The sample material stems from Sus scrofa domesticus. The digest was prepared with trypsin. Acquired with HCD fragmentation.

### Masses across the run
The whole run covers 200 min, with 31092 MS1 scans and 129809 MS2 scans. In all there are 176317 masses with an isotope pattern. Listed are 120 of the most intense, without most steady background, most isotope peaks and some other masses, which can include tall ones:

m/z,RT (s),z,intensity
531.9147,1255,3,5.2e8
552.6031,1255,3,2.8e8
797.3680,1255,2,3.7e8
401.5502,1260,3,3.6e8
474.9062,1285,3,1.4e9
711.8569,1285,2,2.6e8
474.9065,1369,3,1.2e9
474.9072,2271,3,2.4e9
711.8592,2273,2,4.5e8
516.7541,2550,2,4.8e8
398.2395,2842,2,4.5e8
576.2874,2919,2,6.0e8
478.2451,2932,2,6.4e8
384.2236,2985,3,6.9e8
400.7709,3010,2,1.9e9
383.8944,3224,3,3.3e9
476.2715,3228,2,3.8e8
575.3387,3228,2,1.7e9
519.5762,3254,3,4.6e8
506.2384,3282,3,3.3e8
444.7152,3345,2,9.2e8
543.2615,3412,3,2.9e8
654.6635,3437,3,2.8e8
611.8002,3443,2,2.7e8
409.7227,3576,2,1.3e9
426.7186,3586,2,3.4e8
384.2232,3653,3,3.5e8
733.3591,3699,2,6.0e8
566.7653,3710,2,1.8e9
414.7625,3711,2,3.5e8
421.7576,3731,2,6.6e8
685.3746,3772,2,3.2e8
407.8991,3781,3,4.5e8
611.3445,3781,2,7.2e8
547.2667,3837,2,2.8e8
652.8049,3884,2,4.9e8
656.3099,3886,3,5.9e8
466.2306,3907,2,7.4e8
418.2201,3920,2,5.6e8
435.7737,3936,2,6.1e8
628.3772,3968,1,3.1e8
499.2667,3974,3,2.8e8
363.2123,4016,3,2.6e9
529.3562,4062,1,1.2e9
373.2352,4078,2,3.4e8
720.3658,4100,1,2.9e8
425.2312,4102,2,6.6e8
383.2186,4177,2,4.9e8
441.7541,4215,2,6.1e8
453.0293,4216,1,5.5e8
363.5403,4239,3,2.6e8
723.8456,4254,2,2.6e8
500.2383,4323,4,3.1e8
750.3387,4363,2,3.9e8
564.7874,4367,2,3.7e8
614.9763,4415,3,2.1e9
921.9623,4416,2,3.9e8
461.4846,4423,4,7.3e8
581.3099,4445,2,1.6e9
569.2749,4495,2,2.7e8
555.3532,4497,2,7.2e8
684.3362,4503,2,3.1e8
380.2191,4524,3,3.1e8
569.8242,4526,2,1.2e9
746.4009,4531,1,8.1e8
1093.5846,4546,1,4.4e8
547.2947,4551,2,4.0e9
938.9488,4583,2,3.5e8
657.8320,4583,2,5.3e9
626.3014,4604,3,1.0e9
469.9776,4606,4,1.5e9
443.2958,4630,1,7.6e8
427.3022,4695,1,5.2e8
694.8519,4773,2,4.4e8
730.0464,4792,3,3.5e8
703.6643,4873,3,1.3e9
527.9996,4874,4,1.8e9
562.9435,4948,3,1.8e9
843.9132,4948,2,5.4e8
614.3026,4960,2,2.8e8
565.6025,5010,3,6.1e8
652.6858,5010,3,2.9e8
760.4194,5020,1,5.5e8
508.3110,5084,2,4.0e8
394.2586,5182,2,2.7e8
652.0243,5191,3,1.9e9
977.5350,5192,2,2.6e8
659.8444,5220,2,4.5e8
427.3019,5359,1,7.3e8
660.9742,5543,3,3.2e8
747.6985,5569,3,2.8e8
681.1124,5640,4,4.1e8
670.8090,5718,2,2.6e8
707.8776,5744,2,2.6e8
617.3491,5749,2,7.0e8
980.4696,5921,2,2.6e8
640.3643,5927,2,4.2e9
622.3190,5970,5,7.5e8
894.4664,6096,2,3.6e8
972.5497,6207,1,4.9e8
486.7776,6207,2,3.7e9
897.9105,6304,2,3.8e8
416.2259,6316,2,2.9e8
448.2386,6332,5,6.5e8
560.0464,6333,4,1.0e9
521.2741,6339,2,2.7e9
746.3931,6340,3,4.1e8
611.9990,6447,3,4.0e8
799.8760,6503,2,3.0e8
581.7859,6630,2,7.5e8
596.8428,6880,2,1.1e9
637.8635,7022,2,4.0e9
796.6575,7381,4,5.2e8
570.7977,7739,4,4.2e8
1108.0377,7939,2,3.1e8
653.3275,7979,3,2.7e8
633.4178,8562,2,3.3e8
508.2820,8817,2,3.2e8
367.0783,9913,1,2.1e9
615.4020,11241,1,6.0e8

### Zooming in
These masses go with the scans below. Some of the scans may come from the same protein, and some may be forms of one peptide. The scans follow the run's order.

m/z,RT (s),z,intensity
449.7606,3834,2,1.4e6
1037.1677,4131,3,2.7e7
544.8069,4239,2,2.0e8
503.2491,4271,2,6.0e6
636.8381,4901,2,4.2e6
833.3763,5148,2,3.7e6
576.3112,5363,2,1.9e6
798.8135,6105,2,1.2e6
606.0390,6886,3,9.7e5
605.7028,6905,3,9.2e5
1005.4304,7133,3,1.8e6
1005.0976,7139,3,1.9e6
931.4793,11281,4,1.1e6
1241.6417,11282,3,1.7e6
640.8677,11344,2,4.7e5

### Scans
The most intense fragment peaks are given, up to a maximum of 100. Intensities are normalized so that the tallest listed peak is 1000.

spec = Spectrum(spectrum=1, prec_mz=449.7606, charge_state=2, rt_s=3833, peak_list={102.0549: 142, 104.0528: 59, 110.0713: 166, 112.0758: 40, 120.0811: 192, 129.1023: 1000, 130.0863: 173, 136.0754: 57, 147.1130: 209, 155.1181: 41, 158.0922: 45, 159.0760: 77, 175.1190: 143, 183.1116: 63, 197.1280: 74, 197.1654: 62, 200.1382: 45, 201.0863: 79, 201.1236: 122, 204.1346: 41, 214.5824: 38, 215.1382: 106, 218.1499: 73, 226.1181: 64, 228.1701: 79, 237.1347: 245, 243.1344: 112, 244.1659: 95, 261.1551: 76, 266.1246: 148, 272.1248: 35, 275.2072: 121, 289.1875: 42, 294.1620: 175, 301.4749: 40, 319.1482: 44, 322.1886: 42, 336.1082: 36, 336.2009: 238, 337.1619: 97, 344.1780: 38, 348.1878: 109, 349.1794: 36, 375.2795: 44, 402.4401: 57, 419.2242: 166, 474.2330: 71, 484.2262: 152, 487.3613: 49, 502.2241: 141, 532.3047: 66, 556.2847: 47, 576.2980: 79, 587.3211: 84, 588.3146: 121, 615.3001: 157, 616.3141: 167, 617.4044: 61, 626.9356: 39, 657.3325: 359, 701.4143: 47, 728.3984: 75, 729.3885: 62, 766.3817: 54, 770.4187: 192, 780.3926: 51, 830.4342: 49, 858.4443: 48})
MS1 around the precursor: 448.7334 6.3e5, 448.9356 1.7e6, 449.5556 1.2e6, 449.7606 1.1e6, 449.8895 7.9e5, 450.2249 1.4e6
Peak annotations:
175.1190  y1+
322.1886  y2+
556.2847  y4+
657.3325  y5+
770.4187  y6+
158.0922  y1-NH3+
120.0811  F immonium
Top hit: KLTSFFR (prob. 0.85) or something else (prob. 0.15)

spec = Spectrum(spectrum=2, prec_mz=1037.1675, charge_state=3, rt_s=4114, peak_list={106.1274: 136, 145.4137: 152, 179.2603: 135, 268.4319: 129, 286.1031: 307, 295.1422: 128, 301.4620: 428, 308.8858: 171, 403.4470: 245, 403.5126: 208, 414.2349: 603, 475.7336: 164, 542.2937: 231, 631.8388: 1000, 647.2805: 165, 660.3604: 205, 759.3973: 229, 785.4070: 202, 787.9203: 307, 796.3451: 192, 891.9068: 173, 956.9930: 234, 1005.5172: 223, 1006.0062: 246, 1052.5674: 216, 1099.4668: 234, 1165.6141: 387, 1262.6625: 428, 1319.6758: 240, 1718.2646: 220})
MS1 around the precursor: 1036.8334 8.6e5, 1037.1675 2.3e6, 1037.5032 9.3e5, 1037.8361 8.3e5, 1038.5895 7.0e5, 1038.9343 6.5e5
Peak annotations: -
Top hit: unknown

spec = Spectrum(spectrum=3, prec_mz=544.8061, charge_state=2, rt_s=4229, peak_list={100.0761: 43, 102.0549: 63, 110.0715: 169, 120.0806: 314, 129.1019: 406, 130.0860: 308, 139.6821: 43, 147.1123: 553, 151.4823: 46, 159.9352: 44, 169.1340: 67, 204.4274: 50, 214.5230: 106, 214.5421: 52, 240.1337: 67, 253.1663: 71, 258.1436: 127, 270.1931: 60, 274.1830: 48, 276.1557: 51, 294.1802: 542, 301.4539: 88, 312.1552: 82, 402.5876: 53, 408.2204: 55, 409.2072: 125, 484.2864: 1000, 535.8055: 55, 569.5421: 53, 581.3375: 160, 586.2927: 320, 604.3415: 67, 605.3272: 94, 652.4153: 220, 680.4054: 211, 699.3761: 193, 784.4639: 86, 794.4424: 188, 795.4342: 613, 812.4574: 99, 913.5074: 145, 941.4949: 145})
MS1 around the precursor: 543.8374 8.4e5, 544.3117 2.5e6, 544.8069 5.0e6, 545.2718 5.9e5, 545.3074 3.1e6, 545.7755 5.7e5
Peak annotations:
147.1123  y1+
276.1557  y2+
258.1436  b2+
812.4574  b7+
941.4949  b8+
129.1019  y1-H2O+
130.0860  y1-NH3+
240.1337  b2-H2O+
794.4424  b7-H2O+
795.4342  b7-NH3+
102.0549  E immonium
Top hit: KEVINEVEK as its M+1 isotope (prob. 0.55) or RNLSDLLEK as its M+1 isotope (prob. 0.15) or something else (prob. 0.30)

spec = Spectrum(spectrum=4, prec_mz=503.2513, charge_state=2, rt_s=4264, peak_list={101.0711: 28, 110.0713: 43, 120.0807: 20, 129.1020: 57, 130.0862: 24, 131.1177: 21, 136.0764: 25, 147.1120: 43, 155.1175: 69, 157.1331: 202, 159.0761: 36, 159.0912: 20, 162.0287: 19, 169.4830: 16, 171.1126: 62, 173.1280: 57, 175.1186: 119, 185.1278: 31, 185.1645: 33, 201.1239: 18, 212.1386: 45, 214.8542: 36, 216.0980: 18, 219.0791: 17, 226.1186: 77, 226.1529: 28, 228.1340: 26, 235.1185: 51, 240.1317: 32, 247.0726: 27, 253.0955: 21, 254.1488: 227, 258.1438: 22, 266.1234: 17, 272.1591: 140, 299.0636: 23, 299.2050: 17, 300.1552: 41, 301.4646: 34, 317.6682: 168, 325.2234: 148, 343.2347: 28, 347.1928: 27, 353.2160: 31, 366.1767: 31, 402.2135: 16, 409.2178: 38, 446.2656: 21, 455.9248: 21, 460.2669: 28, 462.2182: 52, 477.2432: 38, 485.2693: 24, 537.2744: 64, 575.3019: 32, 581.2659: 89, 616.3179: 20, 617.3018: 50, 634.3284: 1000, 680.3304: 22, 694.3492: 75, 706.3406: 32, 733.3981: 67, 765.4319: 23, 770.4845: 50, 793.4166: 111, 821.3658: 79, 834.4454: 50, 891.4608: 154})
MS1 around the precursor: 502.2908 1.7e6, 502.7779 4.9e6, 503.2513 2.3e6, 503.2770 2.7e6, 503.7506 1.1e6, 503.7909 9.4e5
Peak annotations:
147.1120  y1+
347.1928  y3+
462.2182  y4+
575.3019  y5+
706.3406  y6+
821.3658  y7+
185.1278  b2+
300.1552  b3+
129.1020  y1-H2O+
130.0862  y1-NH3+
258.1438  y2-H2O+
157.1331  a2+
272.1591  a3+
Top hit: ALDMIDAEK (prob. 0.99)
Further peaks fit a co-eluting peptide: LGTVPQFSR/2 at m/z 502.78, with b2+ 171.1126, y1+ 175.1186, y3+ 409.2178, y4+ 537.2744, y5+ 634.3284, y6+ 733.3981, y7+ 834.4454, y8+ 891.4608

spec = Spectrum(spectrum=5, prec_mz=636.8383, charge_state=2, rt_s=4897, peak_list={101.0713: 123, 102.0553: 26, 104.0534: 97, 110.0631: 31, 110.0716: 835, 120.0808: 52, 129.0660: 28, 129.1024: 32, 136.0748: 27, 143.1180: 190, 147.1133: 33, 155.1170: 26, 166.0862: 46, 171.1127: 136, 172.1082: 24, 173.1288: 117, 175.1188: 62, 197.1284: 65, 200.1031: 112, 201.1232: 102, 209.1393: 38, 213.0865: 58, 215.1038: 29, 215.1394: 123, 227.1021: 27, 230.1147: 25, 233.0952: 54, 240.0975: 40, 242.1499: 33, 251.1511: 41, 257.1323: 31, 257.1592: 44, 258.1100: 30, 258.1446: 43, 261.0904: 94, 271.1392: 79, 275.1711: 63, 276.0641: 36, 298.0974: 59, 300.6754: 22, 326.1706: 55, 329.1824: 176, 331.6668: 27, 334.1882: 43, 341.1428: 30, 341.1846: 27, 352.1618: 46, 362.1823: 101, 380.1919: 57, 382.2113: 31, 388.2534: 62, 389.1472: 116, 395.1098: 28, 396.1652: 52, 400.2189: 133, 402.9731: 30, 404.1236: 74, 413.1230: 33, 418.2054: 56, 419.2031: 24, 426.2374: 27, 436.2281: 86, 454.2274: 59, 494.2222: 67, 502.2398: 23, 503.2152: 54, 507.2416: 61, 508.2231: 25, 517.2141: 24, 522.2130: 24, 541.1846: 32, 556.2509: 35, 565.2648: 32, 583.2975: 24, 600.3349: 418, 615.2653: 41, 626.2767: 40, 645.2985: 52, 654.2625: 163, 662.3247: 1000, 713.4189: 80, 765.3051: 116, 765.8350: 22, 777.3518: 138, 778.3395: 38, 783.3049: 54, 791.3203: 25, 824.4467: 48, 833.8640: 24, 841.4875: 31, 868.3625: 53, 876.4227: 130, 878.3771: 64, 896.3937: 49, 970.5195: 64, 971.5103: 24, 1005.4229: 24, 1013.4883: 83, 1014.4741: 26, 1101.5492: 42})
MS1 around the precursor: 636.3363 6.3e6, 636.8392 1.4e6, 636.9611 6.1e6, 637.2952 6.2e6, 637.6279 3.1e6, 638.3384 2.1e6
Peak annotations:
147.1133  y1+
275.1711  y2+
388.2534  y3+
600.3349  y5+
300.6754  y5++
713.4189  y6+
841.4875  y7+
970.5195  y8+
1101.5492  y9+
171.1127  b2+
129.1024  y1-H2O+
257.1592  y2-H2O+
258.1446  y2-NH3+
824.4467  y7-NH3+
143.1180  a2+
101.0713  Q immonium
102.0553  E immonium
104.0534  M immonium
Top hit: AVMEQIPDIQK as its M+1 isotope (prob. 0.99)

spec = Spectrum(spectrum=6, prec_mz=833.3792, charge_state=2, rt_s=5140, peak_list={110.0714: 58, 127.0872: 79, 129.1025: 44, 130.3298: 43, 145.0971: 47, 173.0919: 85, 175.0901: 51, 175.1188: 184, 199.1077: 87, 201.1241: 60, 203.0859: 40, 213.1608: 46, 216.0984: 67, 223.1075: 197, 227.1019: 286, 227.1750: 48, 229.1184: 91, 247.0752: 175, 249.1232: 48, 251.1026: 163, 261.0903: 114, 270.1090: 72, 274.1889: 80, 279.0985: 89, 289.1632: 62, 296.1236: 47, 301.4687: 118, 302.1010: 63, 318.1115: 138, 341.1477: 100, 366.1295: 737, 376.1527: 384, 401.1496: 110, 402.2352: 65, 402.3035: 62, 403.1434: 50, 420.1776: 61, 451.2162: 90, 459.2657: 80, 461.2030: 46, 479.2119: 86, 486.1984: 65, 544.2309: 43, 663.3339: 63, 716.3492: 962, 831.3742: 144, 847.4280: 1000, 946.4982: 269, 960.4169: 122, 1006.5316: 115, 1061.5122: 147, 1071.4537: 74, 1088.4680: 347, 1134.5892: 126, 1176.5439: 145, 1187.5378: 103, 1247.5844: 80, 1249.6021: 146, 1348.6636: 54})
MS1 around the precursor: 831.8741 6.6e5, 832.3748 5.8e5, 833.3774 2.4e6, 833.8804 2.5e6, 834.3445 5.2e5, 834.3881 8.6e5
Peak annotations:
175.1188  y1+
289.1632  y2+
459.2657  y4+
716.3492  y6+
831.3742  y7+
960.4169  y8+
1088.4680  y9+
1187.5378  y10+
251.1026  b2+
366.1295  b3+
479.2119  b4+
1071.4537  y9-NH3+
461.2030  b4-H2O+
223.1075  a2+
451.2162  a4+
Top hit: SYDLVQEDPC(cam)GLNR (prob. 0.99)

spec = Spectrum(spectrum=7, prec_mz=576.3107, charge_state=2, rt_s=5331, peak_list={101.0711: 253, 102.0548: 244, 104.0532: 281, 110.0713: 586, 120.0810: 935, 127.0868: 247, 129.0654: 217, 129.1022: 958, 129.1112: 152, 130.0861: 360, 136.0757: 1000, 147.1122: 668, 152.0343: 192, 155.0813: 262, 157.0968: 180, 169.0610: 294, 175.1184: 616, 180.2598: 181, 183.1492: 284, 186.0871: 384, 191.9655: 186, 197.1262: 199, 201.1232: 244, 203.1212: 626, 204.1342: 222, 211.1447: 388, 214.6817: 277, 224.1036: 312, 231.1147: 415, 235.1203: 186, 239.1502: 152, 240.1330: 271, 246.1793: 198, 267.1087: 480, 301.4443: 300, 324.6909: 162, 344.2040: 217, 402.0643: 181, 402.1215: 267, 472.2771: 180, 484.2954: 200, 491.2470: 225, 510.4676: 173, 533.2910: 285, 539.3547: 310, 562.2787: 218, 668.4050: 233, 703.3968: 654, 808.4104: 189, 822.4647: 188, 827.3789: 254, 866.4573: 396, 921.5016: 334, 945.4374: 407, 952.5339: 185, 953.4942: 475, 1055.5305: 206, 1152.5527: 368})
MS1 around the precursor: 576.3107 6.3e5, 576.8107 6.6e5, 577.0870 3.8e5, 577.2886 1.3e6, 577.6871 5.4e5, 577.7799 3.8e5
Peak annotations:
147.1122  y1+
204.1342  y2+
491.2470  y5+
562.2787  y6+
808.4104  y8+
921.5016  y9+
231.1147  b2+
344.2040  b3+
129.1022  y1-H2O+
130.0861  y1-NH3+
203.1212  a2+
102.0548  E immonium
104.0532  M immonium
120.0810  F immonium
Top hit: MVIFVATGEGK (prob. 0.99)

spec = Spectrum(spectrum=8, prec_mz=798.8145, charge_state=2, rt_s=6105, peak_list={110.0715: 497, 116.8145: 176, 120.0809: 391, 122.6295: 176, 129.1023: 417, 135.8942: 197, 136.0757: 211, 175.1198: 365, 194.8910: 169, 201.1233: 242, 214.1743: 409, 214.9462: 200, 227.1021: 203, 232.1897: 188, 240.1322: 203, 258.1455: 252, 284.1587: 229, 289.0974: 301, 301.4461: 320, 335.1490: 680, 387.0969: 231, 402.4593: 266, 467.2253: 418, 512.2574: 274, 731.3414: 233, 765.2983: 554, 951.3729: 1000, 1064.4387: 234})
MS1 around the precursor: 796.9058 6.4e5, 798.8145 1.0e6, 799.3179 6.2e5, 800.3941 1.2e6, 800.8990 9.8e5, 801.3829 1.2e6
Peak annotations:
175.1198  y1+
335.1490  y2+
765.2983  y5+
951.3729  y6+
387.0969  b3-H2O+
Top hit: EDC(cam)QIWWEDC(cam)R (prob. 0.90)

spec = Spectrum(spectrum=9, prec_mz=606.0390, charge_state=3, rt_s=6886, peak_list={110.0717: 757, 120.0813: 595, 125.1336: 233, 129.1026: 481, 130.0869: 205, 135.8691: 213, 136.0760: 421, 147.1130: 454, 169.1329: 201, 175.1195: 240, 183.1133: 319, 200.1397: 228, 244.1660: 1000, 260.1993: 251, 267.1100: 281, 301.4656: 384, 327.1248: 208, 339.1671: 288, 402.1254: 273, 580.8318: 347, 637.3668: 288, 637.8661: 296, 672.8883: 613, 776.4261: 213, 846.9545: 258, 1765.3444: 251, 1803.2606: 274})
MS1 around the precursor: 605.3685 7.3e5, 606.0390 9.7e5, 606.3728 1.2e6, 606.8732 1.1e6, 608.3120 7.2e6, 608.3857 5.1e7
Peak annotations:
147.1130  y1+
244.1660  y2+
267.1100  b2+
580.8318  b10++
637.3668  b11++
672.8883  b12++
129.1026  y1-H2O+
130.0869  y1-NH3+
110.0717  H immonium
637.8661  b11++ 13C
Top hit: HEVLSRDPLLLAIIPK as its M+2 isotope (prob. 0.90)

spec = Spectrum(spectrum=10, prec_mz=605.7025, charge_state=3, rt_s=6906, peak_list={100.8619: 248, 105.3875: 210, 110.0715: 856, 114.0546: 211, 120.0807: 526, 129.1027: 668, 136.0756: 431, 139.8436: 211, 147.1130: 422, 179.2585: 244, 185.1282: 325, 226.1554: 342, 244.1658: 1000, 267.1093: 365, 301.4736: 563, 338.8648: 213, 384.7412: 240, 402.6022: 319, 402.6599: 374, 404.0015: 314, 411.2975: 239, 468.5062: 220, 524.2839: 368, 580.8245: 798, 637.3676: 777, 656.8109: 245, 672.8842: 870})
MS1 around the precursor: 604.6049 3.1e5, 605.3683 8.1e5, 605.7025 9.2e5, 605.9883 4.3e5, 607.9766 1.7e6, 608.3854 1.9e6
Peak annotations:
147.1130  y1+
244.1658  y2+
267.1093  b2+
524.2839  b9++
580.8245  b10++
637.3676  b11++
672.8842  b12++
129.1027  y1-H2O+
226.1554  y2-H2O+
185.1282  int LA
411.2975  int LLLA
110.0715  H immonium
Top hit: HEVLSRDPLLLAIIPK as its M+1 isotope (prob. 0.90)

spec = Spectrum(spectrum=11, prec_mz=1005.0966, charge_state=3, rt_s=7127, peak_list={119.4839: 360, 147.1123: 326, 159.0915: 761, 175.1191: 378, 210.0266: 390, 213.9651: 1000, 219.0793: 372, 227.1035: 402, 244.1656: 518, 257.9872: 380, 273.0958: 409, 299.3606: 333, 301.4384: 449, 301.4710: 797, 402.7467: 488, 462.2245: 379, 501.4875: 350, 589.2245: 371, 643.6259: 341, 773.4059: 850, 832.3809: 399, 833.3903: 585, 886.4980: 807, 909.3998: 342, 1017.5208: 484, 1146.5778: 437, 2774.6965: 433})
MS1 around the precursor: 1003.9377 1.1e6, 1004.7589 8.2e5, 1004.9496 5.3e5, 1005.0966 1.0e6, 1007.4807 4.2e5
Peak annotations:
175.1191  y1+
773.4059  y6+
886.4980  y7+
1017.5208  y8+
1146.5778  y9+
219.0793  b2+
Top hit: SMLC(cam)EDETTDENPESQEMLEEQLVR as its M+1 isotope (prob. 0.85) or something else (prob. 0.15)

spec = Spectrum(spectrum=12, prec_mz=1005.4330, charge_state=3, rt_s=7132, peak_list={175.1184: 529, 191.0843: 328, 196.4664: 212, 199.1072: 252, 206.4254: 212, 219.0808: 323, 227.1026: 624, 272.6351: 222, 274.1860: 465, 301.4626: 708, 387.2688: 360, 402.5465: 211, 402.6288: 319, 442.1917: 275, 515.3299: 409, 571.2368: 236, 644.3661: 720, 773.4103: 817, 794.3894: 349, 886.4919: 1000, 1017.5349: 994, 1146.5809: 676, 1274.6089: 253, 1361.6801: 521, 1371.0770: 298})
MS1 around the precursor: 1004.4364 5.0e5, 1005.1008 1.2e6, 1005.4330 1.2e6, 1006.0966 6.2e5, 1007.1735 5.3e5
Peak annotations:
175.1184  y1+
274.1860  y2+
387.2688  y3+
515.3299  y4+
644.3661  y5+
773.4103  y6+
886.4919  y7+
1017.5349  y8+
1146.5809  y9+
1361.6801  y11+
794.3894  y13++
219.0808  b2+
191.0843  a2+
199.1072  int PE-CO
227.1026  int PE
442.1917  int PESQ
571.2368  int PESQE
Top hit: SMLC(cam)EDETTDENPESQEMLEEQLVR as its M+2 isotope (prob. 0.95)

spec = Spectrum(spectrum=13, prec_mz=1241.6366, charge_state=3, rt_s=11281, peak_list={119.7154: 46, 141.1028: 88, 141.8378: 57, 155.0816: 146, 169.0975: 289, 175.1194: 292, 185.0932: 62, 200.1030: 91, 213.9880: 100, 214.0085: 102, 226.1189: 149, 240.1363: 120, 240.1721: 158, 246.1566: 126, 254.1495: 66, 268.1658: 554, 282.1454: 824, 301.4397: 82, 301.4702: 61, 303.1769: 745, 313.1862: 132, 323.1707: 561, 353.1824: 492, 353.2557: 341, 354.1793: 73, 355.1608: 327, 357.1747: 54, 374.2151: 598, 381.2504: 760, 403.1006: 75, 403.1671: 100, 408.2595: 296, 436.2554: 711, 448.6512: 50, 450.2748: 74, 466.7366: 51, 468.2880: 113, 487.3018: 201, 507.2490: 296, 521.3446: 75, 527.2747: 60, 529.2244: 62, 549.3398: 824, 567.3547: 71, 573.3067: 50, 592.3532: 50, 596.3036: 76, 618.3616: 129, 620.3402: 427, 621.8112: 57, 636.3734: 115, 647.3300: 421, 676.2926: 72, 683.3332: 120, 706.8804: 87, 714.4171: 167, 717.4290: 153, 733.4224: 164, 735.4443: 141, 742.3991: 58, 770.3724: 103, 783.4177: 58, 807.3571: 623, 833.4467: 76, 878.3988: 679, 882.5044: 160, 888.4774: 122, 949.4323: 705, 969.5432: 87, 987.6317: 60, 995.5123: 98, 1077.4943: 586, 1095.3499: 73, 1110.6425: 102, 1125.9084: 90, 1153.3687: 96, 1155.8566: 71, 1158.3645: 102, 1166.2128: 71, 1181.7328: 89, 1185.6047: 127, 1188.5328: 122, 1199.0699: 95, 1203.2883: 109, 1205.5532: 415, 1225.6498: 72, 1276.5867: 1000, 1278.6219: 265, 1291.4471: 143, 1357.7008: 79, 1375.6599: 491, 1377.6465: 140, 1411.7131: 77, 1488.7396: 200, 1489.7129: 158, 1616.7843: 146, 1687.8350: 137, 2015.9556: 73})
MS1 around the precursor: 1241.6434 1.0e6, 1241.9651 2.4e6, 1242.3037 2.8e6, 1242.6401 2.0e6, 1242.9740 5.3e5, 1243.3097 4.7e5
Peak annotations:
175.1194  y1+
246.1566  y2+
303.1769  y3+
374.2151  y4+
487.3018  y5+
647.3300  y6+
807.3571  y7+
878.3988  y8+
949.4323  y9+
1077.4943  y10+
1205.5532  y11+
1276.5867  y12+
1375.6599  y13+
1488.7396  y14+
1616.7843  y15+
1687.8350  y16+
185.0932  b2+
282.1454  b3+
353.1824  b4+
620.3402  b7+
733.4224  b8+
1188.5328  y11-NH3+
254.1495  a3+
141.1028  int AP-CO
155.0816  int PG
169.0975  int AP
200.1030  int AQ
226.1189  int PQ
240.1363  int APA
268.1658  int PGL
313.1862  int LAQ
323.1707  int PAPG
355.1608  int PQE
381.2504  int PGLI
436.2554  int PAPGL
549.3398  int PAPGLI
567.3547  int PGLISV
596.3036  int PQELGA
Top hit: (ac)-AAPAPGLISVFSSPQELGASLAQLVAQQAAC(cam)C(cam)LAGAR (prob. 0.99)

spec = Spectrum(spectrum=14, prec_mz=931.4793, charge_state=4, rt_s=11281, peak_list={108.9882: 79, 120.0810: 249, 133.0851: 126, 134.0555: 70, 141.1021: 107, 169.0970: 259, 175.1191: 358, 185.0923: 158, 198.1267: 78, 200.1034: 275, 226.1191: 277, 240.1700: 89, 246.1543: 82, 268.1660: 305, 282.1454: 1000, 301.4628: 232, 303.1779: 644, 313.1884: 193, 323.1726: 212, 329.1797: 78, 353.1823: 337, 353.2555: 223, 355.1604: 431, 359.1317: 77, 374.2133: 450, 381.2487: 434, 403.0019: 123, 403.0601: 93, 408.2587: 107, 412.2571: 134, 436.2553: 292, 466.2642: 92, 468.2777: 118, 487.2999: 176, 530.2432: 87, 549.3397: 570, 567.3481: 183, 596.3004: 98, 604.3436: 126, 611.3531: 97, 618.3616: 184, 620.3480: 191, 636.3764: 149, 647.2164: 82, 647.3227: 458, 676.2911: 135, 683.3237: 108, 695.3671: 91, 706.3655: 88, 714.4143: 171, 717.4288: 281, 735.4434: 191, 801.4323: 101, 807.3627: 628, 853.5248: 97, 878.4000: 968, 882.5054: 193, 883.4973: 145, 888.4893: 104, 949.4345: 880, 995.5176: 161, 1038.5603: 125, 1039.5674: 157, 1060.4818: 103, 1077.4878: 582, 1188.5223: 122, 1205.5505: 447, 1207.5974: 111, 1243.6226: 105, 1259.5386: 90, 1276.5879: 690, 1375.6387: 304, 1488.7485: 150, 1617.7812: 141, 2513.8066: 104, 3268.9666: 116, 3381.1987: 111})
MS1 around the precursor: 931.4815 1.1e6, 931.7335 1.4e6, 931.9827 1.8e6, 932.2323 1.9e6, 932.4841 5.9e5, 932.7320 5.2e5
Same neutral mass as scan 13, in a different charge state and at about the same time. Shared peaks include scan 13's y6+, y7+, y8+, y9+, y10+, y11+, y12+ and y14+.
Peak annotations:
175.1191  y1+
246.1543  y2+
303.1779  y3+
374.2133  y4+
487.2999  y5+
647.3227  y6+
807.3627  y7+
878.4000  y8+
949.4345  y9+
1077.4878  y10+
1205.5505  y11+
1276.5879  y12+
1488.7485  y14+
185.0923  b2+
282.1454  b3+
353.1823  b4+
620.3480  b7+
1188.5223  y11-NH3+
141.1021  int AP-CO
169.0970  int AP
200.1034  int AQ
226.1191  int PQ
268.1660  int PGL
313.1884  int LAQ
323.1726  int PAPG
329.1797  int LGAS
355.1604  int PQE
381.2487  int PGLI
412.2571  int AQLV
436.2553  int PAPGL
549.3397  int PAPGLI
567.3481  int PGLISV
596.3004  int PQELGA
120.0810  F immonium
Top hit: (ac)-AAPAPGLISVFSSPQELGASLAQLVAQQAAC(cam)C(cam)LAGAR (prob. 0.99)

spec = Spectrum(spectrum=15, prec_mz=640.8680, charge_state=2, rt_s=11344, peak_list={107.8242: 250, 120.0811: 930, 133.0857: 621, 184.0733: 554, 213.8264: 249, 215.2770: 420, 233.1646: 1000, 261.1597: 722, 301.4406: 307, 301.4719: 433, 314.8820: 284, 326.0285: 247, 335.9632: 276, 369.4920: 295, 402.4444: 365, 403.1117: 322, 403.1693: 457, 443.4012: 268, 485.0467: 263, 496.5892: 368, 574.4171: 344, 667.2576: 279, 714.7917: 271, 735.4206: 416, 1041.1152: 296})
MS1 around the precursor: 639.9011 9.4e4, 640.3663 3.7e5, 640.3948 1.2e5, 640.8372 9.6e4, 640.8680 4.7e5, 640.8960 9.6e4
Peak annotations: -
Top hit: no reliable match

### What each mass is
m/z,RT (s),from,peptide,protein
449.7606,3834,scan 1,KLTSFFR,CASP3
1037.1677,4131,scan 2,unassigned,-
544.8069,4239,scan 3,KEVINEVEK as its M+1 isotope (uncertain),-
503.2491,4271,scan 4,ALDMIDAEK,Exportin-5 (A0A8D1AZF2)
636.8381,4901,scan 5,AVMEQIPDIQK as its M+1 isotope,Exportin-5 (A0A8D1AZF2)
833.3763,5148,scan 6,SYDLVQEDPC(cam)GLNR,Exportin-5 (A0A8D1AZF2)
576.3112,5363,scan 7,MVIFVATGEGK,PGLS
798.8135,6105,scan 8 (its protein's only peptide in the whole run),EDC(cam)QIWWEDC(cam)R,FOLR1 (rests on one peptide)
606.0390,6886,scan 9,HEVLSRDPLLLAIIPK as its M+2 isotope,Exportin-5 (A0A8D1AZF2)
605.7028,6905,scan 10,HEVLSRDPLLLAIIPK as its M+1 isotope,Exportin-5 (A0A8D1AZF2)
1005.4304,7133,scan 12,SMLC(cam)EDETTDENPESQEMLEEQLVR as its M+2 isotope,Exportin-5 (A0A8D1AZF2)
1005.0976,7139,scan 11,SMLC(cam)EDETTDENPESQEMLEEQLVR as its M+1 isotope,Exportin-5 (A0A8D1AZF2)
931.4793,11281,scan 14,(ac)-AAPAPGLISVFSSPQELGASLAQLVAQQAAC(cam)C(cam)LAGAR,PGLS
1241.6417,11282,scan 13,(ac)-AAPAPGLISVFSSPQELGASLAQLVAQQAAC(cam)C(cam)LAGAR,PGLS
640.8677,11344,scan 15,unassigned,-

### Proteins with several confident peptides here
- Scans 4, 5, 6, 9, 10, 11 and 12: 5 peptides of Exportin-5 (A0A8D1AZF2). These scans cover residues 381-396, 701-714, 798-806, 934-958 and 1108-1118 of its 1219 residues.
- Scans 7, 13 and 14: 2 peptides of 6-phosphogluconolactonase (PGLS, A0A4X1UGK7). These scans cover residues 2-38 and 198-208 of its 258 residues.